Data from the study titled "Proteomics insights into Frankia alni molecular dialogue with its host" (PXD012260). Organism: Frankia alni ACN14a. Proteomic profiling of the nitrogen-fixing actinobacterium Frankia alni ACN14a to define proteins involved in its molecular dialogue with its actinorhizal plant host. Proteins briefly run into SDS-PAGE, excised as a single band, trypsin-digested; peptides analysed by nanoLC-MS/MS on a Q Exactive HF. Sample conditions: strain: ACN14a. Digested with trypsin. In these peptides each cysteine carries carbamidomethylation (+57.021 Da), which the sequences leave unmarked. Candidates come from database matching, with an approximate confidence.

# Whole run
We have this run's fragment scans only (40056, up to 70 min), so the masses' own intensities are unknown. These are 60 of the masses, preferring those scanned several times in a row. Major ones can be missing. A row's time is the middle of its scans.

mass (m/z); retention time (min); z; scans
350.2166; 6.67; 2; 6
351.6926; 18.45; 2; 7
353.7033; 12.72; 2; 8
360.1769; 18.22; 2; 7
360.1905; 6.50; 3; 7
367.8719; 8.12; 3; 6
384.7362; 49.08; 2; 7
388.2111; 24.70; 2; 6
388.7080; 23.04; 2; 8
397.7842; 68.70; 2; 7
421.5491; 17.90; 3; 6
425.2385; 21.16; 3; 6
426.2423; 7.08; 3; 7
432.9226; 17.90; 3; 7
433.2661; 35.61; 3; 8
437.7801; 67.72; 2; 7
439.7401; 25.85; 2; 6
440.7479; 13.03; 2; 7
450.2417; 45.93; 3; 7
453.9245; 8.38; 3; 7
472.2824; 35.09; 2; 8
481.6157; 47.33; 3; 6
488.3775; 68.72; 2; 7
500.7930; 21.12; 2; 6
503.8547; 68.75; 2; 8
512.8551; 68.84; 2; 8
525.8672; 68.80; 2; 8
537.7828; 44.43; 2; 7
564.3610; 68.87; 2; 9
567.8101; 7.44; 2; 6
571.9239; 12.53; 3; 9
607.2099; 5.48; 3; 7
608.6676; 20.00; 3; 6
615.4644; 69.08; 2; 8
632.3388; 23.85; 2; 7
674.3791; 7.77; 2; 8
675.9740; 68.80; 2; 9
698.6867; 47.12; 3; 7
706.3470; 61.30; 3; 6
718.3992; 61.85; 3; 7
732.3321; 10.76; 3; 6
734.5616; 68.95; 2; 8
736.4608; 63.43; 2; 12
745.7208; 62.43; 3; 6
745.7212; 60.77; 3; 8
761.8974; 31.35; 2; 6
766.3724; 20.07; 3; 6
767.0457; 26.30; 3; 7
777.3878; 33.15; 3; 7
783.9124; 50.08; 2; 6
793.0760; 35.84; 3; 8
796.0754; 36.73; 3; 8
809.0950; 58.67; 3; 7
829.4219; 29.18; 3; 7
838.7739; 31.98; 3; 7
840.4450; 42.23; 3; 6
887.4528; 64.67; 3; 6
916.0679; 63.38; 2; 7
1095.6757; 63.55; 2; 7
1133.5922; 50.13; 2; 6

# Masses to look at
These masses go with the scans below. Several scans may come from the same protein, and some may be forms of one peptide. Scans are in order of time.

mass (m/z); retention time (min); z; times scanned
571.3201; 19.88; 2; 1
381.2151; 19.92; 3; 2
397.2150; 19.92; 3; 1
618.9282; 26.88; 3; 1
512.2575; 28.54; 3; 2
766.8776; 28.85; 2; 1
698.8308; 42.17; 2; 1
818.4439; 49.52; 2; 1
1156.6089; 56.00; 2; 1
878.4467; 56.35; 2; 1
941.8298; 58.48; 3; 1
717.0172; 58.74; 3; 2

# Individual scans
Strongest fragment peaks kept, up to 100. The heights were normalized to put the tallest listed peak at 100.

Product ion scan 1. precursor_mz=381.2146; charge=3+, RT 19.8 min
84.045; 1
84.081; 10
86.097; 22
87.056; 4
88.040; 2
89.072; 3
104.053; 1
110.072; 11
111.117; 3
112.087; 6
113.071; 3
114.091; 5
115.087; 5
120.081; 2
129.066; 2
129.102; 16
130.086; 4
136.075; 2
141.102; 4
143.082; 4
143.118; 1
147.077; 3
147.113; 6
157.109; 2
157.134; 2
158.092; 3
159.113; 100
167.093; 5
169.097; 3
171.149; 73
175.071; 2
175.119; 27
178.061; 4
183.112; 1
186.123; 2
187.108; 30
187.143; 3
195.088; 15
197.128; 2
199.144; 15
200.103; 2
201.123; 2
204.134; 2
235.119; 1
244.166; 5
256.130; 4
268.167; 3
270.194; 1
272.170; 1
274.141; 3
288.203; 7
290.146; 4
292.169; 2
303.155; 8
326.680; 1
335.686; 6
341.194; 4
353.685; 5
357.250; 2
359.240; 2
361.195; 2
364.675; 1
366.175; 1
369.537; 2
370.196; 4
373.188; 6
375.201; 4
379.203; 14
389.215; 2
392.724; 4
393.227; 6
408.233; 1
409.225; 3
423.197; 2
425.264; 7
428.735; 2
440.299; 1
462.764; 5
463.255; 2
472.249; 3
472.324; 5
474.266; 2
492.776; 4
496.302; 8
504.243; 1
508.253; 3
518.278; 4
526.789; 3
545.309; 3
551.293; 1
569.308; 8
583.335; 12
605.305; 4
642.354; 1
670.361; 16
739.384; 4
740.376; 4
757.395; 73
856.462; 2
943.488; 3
Fragment ions: 175.119 [y1] | 288.203 [y2] | 425.264 [y3] | 496.302 [y4] | 583.335 [y5] | 292.169 [y5²⁺] | 670.361 [y6] | 335.686 [y6²⁺] | 757.395 [y7] | 379.203 [y7²⁺] | 856.462 [y8] | 428.735 [y8²⁺] | 943.488 [y9] | 472.249 [y9²⁺] | 199.144 [b2] | 157.109 [y1-H2O] | 158.092 [y1-NH3] | 270.194 [y2-H2O] | 408.233 [y3-NH3] | 326.680 [y6-H2O²⁺] | 739.384 [y7-H2O] | 740.376 [y7-NH3] | 370.196 [y7-H2O²⁺] | 463.255 [y9-H2O²⁺] | 268.167 [b3-H2O] | 171.149 [a2] | 147.077 [int(SS-CO)] | 159.113 [int(VS-CO)] | 169.097 [int(VS-H2O)] | 175.071 [int(SS)] | 187.108 [int(VS)] | 256.130 [int(SVS-H2O)] | 274.141 [int(SVS)] | 86.097 [imm. L/I] | 110.072 [imm. H] | 112.087 [imm. R-NH3]
Candidate sequences:
1. VVSVSSSAHLR (99%)
Source protein: Probable oxidoreductase (FRAAL3850, Q0RJ22)

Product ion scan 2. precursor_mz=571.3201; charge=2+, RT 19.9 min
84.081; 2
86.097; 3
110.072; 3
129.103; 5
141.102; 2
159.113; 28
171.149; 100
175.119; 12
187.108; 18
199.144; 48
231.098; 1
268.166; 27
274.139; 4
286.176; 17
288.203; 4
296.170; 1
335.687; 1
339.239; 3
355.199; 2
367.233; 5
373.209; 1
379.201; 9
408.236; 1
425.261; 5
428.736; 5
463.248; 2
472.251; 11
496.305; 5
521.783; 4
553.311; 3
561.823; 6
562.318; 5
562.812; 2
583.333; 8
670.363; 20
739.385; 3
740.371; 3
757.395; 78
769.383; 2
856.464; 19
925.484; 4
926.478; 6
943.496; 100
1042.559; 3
The same neutral mass as scan 1, at another charge and at about the same time. The peaks in common include scan 1's y6, y6²⁺, y7, y7²⁺, y8, y8²⁺, y9 and y9²⁺.
Fragment ions: 175.119 [y1] | 288.203 [y2] | 425.261 [y3] | 583.333 [y5] | 670.363 [y6] | 335.687 [y6²⁺] | 757.395 [y7] | 379.201 [y7²⁺] | 856.464 [y8] | 428.736 [y8²⁺] | 943.496 [y9] | 472.251 [y9²⁺] | 1042.559 [y10] | 521.783 [y10²⁺] | 199.144 [b2] | 286.176 [b3] | 408.236 [y3-NH3] | 739.385 [y7-H2O] | 740.371 [y7-NH3] | 925.484 [y9-H2O] | 463.248 [y9-H2O²⁺] | 268.166 [b3-H2O] | 367.233 [b4-H2O] | 171.149 [a2] | 562.318 [parent-H2O²⁺] | 562.812 [parent-NH3²⁺] | 159.113 [int(VS-CO)] | 187.108 [int(VS)] | 274.139 [int(SVS)] | 373.209 [int(VSVS)] | 86.097 [imm. L/I] | 110.072 [imm. H]
Candidate sequences:
1. VVSVSSSAHLR (99%)
Source protein: Probable oxidoreductase (FRAAL3850, Q0RJ22)

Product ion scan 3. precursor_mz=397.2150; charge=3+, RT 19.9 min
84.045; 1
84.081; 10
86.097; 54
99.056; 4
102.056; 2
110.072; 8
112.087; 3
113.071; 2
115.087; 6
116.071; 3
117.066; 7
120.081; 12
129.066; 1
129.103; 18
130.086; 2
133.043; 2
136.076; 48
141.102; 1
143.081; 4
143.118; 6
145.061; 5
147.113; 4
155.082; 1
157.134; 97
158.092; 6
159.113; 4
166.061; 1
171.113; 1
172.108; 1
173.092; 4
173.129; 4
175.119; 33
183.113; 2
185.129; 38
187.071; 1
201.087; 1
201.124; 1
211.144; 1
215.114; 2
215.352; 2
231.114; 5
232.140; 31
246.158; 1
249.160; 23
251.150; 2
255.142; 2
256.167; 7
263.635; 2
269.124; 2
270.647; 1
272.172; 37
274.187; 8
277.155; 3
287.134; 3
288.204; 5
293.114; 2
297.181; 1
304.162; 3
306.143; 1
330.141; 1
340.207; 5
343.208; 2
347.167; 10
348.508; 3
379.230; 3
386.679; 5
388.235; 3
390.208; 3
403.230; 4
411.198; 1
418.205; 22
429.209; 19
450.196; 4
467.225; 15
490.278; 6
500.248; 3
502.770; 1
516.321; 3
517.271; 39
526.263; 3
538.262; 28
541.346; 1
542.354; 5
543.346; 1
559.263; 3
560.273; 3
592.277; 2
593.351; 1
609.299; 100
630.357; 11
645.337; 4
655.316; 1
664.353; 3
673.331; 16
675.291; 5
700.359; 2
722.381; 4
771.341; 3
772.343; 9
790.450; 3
Fragment ions: no assignments
Candidate sequences: none found

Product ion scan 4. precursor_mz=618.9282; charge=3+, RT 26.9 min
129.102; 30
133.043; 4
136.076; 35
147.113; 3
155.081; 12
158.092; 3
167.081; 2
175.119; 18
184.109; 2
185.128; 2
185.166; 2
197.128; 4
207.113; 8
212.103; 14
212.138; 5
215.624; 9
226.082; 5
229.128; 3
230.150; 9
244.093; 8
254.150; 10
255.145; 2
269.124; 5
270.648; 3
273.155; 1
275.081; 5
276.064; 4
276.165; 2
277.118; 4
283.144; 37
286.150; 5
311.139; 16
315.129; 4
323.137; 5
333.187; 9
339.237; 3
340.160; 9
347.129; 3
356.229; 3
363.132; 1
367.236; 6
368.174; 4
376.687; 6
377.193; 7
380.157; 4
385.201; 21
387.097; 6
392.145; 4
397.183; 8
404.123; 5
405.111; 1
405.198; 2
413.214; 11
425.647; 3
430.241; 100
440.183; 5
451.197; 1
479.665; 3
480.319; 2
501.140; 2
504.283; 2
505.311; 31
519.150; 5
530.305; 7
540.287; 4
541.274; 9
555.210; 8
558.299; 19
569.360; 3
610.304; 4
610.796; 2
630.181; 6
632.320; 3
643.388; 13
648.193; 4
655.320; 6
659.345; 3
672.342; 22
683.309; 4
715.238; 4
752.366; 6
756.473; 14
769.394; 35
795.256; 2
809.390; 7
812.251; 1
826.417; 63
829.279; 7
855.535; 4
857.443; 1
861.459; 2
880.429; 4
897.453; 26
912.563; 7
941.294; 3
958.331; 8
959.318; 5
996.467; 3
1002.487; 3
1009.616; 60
Fragment ions: 175.119 [y1] | 276.165 [y2] | 333.187 [y3] | 430.241 [y4] | 215.624 [y4²⁺] | 558.299 [y5] | 672.342 [y6] | 769.394 [y7] | 385.201 [y7²⁺] | 826.417 [y8] | 897.453 [y9] | 311.139 [b2] | 440.183 [b3] | 555.210 [b4] | 715.238 [b5] | 829.279 [b6] | 958.331 [b7] | 158.092 [y1-NH3] | 413.214 [y4-NH3] | 207.113 [y4-NH3²⁺] | 540.287 [y5-H2O] | 541.274 [y5-NH3] | 270.648 [y5-H2O²⁺] | 655.320 [y6-NH3] | 752.366 [y7-NH3] | 376.687 [y7-NH3²⁺] | 809.390 [y8-NH3] | 405.198 [y8-NH3²⁺] | 880.429 [y9-NH3] | 812.251 [b6-NH3] | 941.294 [b7-NH3] | 283.144 [a2] | 155.081 [int(GP)] | 184.109 [int(PN-CO)] | 212.103 [int(PN)] | 226.082 [int(NE-H2O)] | 244.093 [int(NE)] | 269.124 [int(GPN)] | 275.081 [int(CN)] | 276.064 [int(DC)] | 277.118 [int(FE)] | 315.129 [int(NEA)] | 340.160 [int(PNQ)] | 392.145 [int(FED)] | 397.183 [int(GPNQ)] | 404.123 [int(CNE)] | 519.150 [int(EDCN)] | 133.043 [imm. C(cam)] | 136.076 [imm. Y]
Candidate sequences:
1. YFEDCNEAGPNQPGTR (99%)
Source protein: Probable oxidoreductase (FRAAL3850, Q0RJ22)
Probably co-isolated: TKPGVIIVNAAR (2+), giving 230.150 [b2] | 530.305 [y5] | 643.388 [y6] | 756.473 [y7] | 855.535 [y8] | 912.563 [y9] | 1009.616 [y10]

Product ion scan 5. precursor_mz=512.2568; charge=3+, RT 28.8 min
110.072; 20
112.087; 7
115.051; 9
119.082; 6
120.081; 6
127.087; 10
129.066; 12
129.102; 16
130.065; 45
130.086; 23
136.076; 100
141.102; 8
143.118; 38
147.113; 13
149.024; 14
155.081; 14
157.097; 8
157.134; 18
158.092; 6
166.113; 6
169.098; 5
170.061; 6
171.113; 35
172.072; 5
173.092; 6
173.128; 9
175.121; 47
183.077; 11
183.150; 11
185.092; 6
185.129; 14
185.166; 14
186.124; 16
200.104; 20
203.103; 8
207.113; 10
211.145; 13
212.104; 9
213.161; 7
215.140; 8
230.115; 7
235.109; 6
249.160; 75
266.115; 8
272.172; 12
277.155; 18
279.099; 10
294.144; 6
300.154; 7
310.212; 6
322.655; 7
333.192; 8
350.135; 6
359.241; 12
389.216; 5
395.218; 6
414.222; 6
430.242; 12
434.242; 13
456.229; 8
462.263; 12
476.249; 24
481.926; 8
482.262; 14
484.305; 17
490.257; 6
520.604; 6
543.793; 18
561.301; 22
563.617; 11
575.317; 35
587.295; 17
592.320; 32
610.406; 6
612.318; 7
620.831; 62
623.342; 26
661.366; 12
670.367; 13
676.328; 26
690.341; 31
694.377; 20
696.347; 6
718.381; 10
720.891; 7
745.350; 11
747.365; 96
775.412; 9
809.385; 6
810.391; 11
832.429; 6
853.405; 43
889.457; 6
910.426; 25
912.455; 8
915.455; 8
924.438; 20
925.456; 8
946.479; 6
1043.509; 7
Fragment ions: 147.113 [y1] | 333.192 [y2] | 434.242 [y3] | 661.366 [y6] | 718.381 [y7] | 775.412 [y8] | 832.429 [y9] | 889.457 [y10] | 946.479 [y11] | 200.104 [b2] | 129.102 [y1-H2O] | 130.086 [y1-NH3] | 183.077 [b2-NH3]
Candidate sequences:
1. AQSTAGAGGGGGGGITWK via the M+2 peak (90%)
Source protein: Probable oxidoreductase (FRAAL3850, Q0RJ22)

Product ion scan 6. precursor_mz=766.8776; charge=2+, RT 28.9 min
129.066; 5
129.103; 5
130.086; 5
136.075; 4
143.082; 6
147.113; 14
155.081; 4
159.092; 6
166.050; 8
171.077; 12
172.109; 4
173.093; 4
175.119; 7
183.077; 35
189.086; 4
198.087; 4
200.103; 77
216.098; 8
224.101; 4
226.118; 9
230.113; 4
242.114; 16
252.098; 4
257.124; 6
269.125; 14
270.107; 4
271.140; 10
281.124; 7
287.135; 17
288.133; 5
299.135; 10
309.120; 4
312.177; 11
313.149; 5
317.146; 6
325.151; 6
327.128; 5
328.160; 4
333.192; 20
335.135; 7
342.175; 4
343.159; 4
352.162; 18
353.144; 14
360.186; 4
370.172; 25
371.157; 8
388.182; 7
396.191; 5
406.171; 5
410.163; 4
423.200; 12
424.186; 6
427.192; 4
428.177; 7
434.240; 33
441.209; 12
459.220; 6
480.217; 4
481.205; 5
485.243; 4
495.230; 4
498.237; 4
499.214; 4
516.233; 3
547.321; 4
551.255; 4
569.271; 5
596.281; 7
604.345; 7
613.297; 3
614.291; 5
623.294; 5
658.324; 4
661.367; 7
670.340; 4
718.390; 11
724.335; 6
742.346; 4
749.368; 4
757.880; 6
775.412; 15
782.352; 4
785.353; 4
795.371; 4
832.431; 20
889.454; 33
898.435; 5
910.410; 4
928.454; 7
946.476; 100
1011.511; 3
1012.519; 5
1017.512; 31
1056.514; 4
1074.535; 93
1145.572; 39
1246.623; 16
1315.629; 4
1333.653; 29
Fragment ions: 147.113 [y1] | 333.192 [y2] | 434.240 [y3] | 547.321 [y4] | 604.345 [y5] | 661.367 [y6] | 718.390 [y7] | 775.412 [y8] | 832.431 [y9] | 889.454 [y10] | 946.476 [y11] | 1017.512 [y12] | 1074.535 [y13] | 1145.572 [y14] | 1246.623 [y15] | 1333.653 [y16] | 200.103 [b2] | 287.135 [b3] | 388.182 [b4] | 459.220 [b5] | 129.103 [y1-H2O] | 130.086 [y1-NH3] | 1056.514 [y13-H2O] | 1315.629 [y16-H2O] | 658.324 [y16-H2O²⁺] | 183.077 [b2-NH3] | 269.125 [b3-H2O] | 270.107 [b3-NH3] | 370.172 [b4-H2O] | 371.157 [b4-NH3] | 441.209 [b5-H2O] | 499.214 [b6-NH3] | 569.271 [b7-H2O] | 172.109 [a2] | 360.186 [a4] | 129.066 [int(AG)] | 155.081 [int(TA-H2O)] | 171.077 [int(ST-H2O)] | 173.093 [int(TA)] | 189.086 [int(ST)] | 198.087 [int(QS-H2O)] | 216.098 [int(QS)] | 230.113 [int(TAG)] | 257.124 [int(AGAG)] | 288.133 [int(TW)] | 299.135 [int(QST-H2O)] | 317.146 [int(QST)] | 159.092 [imm. W]
Candidate sequences:
1. AQSTAGAGGGGGGGITWK (99%)
Source protein: Probable oxidoreductase (FRAAL3850, Q0RJ22)

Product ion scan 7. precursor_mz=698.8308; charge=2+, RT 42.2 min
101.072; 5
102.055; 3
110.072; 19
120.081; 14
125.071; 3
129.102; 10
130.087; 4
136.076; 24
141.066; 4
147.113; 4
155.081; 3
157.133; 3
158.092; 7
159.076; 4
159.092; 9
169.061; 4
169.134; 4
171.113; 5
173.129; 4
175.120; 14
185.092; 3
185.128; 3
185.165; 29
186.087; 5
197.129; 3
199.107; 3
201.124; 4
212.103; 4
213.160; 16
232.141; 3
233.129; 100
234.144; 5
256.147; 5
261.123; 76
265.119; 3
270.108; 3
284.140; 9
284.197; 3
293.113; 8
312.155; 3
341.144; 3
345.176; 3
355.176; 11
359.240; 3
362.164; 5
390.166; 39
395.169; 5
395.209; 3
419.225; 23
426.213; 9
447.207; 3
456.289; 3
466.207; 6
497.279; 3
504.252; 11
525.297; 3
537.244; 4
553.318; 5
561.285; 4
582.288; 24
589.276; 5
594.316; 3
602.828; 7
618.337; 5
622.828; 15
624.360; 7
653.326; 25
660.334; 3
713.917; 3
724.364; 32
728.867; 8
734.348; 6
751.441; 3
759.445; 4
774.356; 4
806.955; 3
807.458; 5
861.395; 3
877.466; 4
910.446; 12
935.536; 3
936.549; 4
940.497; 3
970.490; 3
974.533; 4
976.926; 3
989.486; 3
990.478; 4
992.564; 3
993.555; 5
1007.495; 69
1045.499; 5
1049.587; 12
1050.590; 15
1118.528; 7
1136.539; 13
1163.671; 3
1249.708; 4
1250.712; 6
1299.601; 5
Fragment ions: 147.113 [y1] | 234.144 [y2] | 419.225 [y4] | 582.288 [y5] | 653.326 [y6] | 724.364 [y7] | 910.446 [y8] | 1007.495 [y9] | 504.252 [y9²⁺] | 1136.539 [y10] | 1299.601 [y11] | 261.123 [b2] | 390.166 [b3] | 129.102 [y1-H2O] | 130.087 [y1-NH3] | 345.176 [y3-NH3] | 447.207 [y8-NH3²⁺] | 989.486 [y9-H2O] | 1118.528 [y10-H2O] | 233.129 [a2] | 158.092 [int(GQ-CO)] | 186.087 [int(GQ)] | 265.119 [int(YE-CO)] | 284.140 [int(PW)] | 293.113 [int(YE)] | 355.176 [int(PWA)] | 426.213 [int(PWAA)] | 589.276 [int(PWAAY)] | 101.072 [imm. Q] | 102.055 [imm. E] | 136.076 [imm. Y] | 159.092 [imm. W]
Candidate sequences:
1. PYEPWAAYGQSK (99%)
Source protein: Probable oxidoreductase (FRAAL3850, Q0RJ22)

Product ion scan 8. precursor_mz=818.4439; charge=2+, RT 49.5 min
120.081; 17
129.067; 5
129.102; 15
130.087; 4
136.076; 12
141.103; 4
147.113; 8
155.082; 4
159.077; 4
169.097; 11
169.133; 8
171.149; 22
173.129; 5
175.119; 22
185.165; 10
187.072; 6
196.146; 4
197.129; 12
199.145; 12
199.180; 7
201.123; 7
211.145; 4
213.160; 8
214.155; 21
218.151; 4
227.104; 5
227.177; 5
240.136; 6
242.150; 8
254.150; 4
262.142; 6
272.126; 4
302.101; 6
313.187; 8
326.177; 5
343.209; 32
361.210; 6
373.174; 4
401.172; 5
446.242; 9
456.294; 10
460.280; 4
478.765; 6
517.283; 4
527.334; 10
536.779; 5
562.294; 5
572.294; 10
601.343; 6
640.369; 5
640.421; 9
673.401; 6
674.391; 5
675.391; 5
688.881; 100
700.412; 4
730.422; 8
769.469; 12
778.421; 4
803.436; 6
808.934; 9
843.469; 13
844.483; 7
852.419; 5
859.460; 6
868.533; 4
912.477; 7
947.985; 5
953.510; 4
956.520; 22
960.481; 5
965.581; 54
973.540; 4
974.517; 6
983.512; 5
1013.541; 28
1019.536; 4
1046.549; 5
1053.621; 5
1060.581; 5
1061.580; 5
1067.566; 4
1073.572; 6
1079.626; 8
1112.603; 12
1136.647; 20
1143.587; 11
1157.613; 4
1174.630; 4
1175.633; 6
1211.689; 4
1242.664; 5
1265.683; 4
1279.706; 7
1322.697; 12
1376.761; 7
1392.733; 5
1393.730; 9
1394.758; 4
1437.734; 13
Fragment ions: no assignments
Candidate sequences: none found

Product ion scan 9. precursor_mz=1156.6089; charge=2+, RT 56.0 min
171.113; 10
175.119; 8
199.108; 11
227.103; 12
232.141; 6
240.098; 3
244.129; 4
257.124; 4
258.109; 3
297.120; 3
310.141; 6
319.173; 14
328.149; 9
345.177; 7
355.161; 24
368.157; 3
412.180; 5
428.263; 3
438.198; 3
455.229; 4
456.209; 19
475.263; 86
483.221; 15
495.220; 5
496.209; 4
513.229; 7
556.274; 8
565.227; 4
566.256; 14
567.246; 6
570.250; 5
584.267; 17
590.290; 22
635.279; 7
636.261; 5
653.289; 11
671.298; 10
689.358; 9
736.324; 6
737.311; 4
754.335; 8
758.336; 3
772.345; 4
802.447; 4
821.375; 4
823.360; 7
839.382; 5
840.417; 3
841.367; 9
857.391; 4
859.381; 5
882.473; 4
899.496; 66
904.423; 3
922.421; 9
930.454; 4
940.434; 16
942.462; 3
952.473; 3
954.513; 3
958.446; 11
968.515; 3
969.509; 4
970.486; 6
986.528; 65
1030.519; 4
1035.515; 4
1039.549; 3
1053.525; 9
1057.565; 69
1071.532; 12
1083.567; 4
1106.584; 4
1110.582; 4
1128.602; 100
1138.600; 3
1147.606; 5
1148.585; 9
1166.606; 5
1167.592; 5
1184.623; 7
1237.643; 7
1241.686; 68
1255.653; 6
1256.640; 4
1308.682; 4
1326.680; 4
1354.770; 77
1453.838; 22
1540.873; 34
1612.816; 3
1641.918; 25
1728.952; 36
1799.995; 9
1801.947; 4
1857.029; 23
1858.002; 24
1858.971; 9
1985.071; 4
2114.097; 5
Fragment ions: 175.119 [y1] | 232.141 [y2] | 319.173 [y3] | 475.263 [y5] | 590.290 [y6] | 689.358 [y7] | 802.447 [y8] | 899.496 [y9] | 986.528 [y10] | 1057.565 [y11] | 1128.602 [y12] | 1241.686 [y13] | 1354.770 [y14] | 1453.838 [y15] | 1540.873 [y16] | 1641.918 [y17] | 1728.952 [y18] | 1799.995 [y19] | 1985.071 [y21] | 2114.097 [y22] | 199.108 [b2] | 328.149 [b3] | 456.209 [b4] | 513.229 [b5] | 584.267 [b6] | 671.298 [b7] | 772.345 [b8] | 859.381 [b9] | 958.446 [b10] | 1071.532 [b11] | 1184.623 [b12] | 1255.653 [b13] | 1326.680 [b14] | 882.473 [y9-NH3] | 968.515 [y10-H2O] | 969.509 [y10-NH3] | 1039.549 [y11-H2O] | 1110.582 [y12-H2O] | 310.141 [b3-H2O] | 438.198 [b4-H2O] | 495.220 [b5-H2O] | 496.209 [b5-NH3] | 566.256 [b6-H2O] | 567.246 [b6-NH3] | 653.289 [b7-H2O] | 754.335 [b8-H2O] | 841.367 [b9-H2O] | 940.434 [b10-H2O] | 1053.525 [b11-H2O] | 1166.606 [b12-H2O] | 1167.592 [b12-NH3] | 1237.643 [b13-H2O] | 1308.682 [b14-H2O] | 171.113 [a2] | 556.274 [a6] | 930.454 [a10] | 1147.606 [parent-H2O²⁺] | 227.103 [int(PE)] | 240.098 [int(EQ-H2O)] | 244.129 [int(GVS)] | 257.124 [int(QGA)] | 258.109 [int(EQ)] | 355.161 [int(PEQ)] | 412.180 [int(PEQG)] | 483.221 [int(PEQGA)] | 570.250 [int(PEQGAS)]
Candidate sequences:
1. TPEQGASTSVLLAASPLVDGVSGR (99%)
Source protein: Probable oxidoreductase (FRAAL3850, Q0RJ22)

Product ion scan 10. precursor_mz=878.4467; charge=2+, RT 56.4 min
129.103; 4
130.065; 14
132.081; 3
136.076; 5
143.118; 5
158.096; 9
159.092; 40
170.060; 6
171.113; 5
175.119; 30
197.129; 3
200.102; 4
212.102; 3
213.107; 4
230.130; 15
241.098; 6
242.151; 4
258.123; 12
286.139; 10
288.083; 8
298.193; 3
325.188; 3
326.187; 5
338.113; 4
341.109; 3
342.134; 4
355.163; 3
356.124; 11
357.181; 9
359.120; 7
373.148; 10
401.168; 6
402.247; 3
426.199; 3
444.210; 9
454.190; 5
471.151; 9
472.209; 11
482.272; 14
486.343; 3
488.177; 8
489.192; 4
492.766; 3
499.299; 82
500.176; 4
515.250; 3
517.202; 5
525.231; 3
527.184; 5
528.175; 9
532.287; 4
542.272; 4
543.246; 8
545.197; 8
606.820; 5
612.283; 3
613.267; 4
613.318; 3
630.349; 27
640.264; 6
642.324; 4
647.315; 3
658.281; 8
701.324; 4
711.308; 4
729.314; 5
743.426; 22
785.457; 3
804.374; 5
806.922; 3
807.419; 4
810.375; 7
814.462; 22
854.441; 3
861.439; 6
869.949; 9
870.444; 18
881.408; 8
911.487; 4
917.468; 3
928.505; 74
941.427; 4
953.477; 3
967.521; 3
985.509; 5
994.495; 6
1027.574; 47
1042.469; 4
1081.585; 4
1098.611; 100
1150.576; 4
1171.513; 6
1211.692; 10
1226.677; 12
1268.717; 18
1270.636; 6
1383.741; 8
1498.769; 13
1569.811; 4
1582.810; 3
Fragment ions: 175.119 [y1] | 402.247 [y4] | 499.299 [y5] | 743.426 [y7] | 814.462 [y8] | 928.505 [y9] | 1027.574 [y10] | 1098.611 [y11] | 1211.692 [y12] | 1268.717 [y13] | 1383.741 [y14] | 1498.769 [y15] | 1569.811 [y16] | 258.123 [b2] | 373.148 [b3] | 488.177 [b4] | 545.197 [b5] | 658.281 [b6] | 729.314 [b7] | 482.272 [y5-NH3] | 613.318 [y6-NH3] | 911.487 [y9-NH3] | 1081.585 [y11-NH3] | 527.184 [b5-H2O] | 711.308 [b7-H2O] | 810.375 [b8-H2O] | 230.130 [a2] | 517.202 [a5] | 701.324 [a7] | 143.118 [int(GI-CO)] | 171.113 [int(GI)] | 212.102 [int(PGG)] | 242.151 [int(GIA)] | 286.139 [int(DGI)] | 288.083 [int(DDG)] | 325.188 [int(PGGI)] | 359.120 [int(ADDG)] | 401.168 [int(DDGI)] | 159.092 [imm. W]
Candidate sequences:
1. WADDGIAVNALMPGGIR (99%)
Source protein: Probable oxidoreductase (FRAAL3850, Q0RJ22)
Probably co-isolated: AQLNAATTTVQGSGWGVLAYDATGQR (3+), giving 200.102 [b2] | 532.287 [y5] | 647.315 [y6] | 881.408 [y8] | 994.495 [y9]

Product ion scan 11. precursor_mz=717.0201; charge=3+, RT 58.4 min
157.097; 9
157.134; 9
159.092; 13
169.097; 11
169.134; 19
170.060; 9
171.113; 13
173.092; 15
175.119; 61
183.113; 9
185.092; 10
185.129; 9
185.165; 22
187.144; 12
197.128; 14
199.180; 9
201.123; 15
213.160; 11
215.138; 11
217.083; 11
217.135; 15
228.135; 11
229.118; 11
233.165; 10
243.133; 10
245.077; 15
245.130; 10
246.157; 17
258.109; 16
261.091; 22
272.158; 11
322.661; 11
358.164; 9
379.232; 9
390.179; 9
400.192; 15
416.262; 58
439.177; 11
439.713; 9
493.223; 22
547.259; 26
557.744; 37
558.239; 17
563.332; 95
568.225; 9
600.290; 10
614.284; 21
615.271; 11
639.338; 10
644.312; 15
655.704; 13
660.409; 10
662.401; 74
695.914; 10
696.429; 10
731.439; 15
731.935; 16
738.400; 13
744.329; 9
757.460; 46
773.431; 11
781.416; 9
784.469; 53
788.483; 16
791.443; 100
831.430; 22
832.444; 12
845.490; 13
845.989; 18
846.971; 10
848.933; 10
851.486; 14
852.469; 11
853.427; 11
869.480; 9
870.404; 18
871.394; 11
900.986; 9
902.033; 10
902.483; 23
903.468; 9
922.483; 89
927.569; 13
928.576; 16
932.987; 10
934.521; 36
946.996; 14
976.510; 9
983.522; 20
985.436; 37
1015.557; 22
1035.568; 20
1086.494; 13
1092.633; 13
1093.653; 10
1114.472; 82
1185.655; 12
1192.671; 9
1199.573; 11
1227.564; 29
Fragment ions: 175.119 [y1] | 246.157 [y2] | 416.262 [y4] | 563.332 [y5] | 662.401 [y6] | 791.443 [y7] | 922.483 [y8] | 1035.568 [y9] | 400.192 [b4] | 547.259 [b5] | 644.312 [b6] | 322.661 [b6²⁺] | 870.404 [b8] | 985.436 [b9] | 493.223 [b9²⁺] | 1114.472 [b10] | 557.744 [b10²⁺] | 1227.564 [b11] | 614.284 [b11²⁺] | 744.329 [b13²⁺] | 773.431 [y7-H2O] | 1199.573 [a11] | 157.134 [int(IA-CO)] | 171.113 [int(GI)] | 185.129 [int(IA)] | 201.123 [int(EV-CO)] | 215.138 [int(EL-CO)] | 217.083 [int(ED-CO)] | 217.135 [int(FP-CO)] | 229.118 [int(EV)] | 243.133 [int(EL)] | 245.077 [int(ED)] | 245.130 [int(FP)] | 261.091 [int(ME)] | 358.164 [int(DEL)] | 568.225 [int(PPEDE)]
Candidate sequences:
1. AGDRFPPEDELMEVFGIAR (99%)
Source protein: GntR-family transcriptional regulator (FRAAL2830, Q0RLX9)

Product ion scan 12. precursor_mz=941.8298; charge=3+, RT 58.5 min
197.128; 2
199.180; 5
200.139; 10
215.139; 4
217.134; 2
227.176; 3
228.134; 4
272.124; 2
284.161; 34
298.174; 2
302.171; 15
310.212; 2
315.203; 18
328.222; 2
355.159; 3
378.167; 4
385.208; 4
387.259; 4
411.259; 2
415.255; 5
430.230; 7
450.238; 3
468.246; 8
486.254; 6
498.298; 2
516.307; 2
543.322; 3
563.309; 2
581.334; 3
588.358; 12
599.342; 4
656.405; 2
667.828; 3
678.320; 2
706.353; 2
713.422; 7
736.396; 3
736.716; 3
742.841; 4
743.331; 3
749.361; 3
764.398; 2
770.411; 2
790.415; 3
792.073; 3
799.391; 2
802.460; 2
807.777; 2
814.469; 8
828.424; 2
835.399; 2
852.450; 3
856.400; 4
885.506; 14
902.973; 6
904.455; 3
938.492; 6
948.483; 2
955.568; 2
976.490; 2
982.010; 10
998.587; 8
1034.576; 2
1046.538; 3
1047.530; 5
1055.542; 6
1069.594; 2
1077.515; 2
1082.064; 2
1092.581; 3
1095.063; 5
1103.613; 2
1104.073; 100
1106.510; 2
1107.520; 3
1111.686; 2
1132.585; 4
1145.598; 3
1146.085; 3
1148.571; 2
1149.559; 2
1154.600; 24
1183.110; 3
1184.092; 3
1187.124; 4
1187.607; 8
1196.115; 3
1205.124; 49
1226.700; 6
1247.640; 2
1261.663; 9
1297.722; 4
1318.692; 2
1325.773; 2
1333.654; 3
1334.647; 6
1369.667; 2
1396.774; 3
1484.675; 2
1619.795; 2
Fragment ions: 588.358 [y5] | 802.460 [y7] | 852.450 [y16²⁺] | 902.973 [y17²⁺] | 938.492 [y18²⁺] | 982.010 [y19²⁺] | 1055.542 [y20²⁺] | 1104.073 [y21²⁺] | 1154.600 [y22²⁺] | 1205.124 [y23²⁺] | 1261.663 [y24²⁺] | 302.171 [b3] | 415.255 [b4] | 516.307 [b5] | 1226.700 [y11-H2O] | 1046.538 [y20-H2O²⁺] | 1095.063 [y21-H2O²⁺] | 1145.598 [y22-H2O²⁺] | 1146.085 [y22-NH3²⁺] | 1196.115 [y23-H2O²⁺] | 284.161 [b3-H2O] | 498.298 [b5-H2O] | 599.342 [b6-H2O] | 387.259 [a4] | 197.128 [int(TL-H2O)] | 199.180 [int(LI-CO)] | 215.139 [int(TL)] | 227.176 [int(LI)] | 272.124 [int(AAE)] | 310.212 [int(TLI-H2O)] | 328.222 [int(TLI)]
Candidate sequences:
1. STLITTPFSATSTAAEVLTEVDLSGRR (90%)
Source protein: Probable oxidoreductase (FRAAL3850, Q0RJ22)

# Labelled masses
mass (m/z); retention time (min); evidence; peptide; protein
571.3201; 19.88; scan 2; VVSVSSSAHLR; Probable oxidoreductase (Q0RJ22)
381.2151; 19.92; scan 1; VVSVSSSAHLR; Probable oxidoreductase (Q0RJ22)
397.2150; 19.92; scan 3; unlabelled; -
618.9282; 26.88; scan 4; YFEDCNEAGPNQPGTR; Probable oxidoreductase (Q0RJ22)
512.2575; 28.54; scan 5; AQSTAGAGGGGGGGITWK via the M+2 peak; Probable oxidoreductase (Q0RJ22)
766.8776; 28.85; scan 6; AQSTAGAGGGGGGGITWK; Probable oxidoreductase (Q0RJ22)
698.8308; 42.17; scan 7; PYEPWAAYGQSK; Probable oxidoreductase (Q0RJ22)
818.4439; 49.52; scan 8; unlabelled; -
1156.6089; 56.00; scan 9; TPEQGASTSVLLAASPLVDGVSGR; Probable oxidoreductase (Q0RJ22)
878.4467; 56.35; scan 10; WADDGIAVNALMPGGIR; Probable oxidoreductase (Q0RJ22)
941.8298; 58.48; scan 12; STLITTPFSATSTAAEVLTEVDLSGRR; Probable oxidoreductase (Q0RJ22)
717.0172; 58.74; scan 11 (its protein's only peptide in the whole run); AGDRFPPEDELMEVFGIAR; GntR-family transcriptional regulator (Q0RLX9) (rests on one peptide)

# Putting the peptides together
- Scans 1, 2, 4, 5, 6, 7, 9, 10 and 12: 7 peptides of Probable oxidoreductase (FRAAL3850, Q0RJ22). These scans cover residues 2-28, 154-164, 178-189, 203-219 and 236-293 of its 319 residues.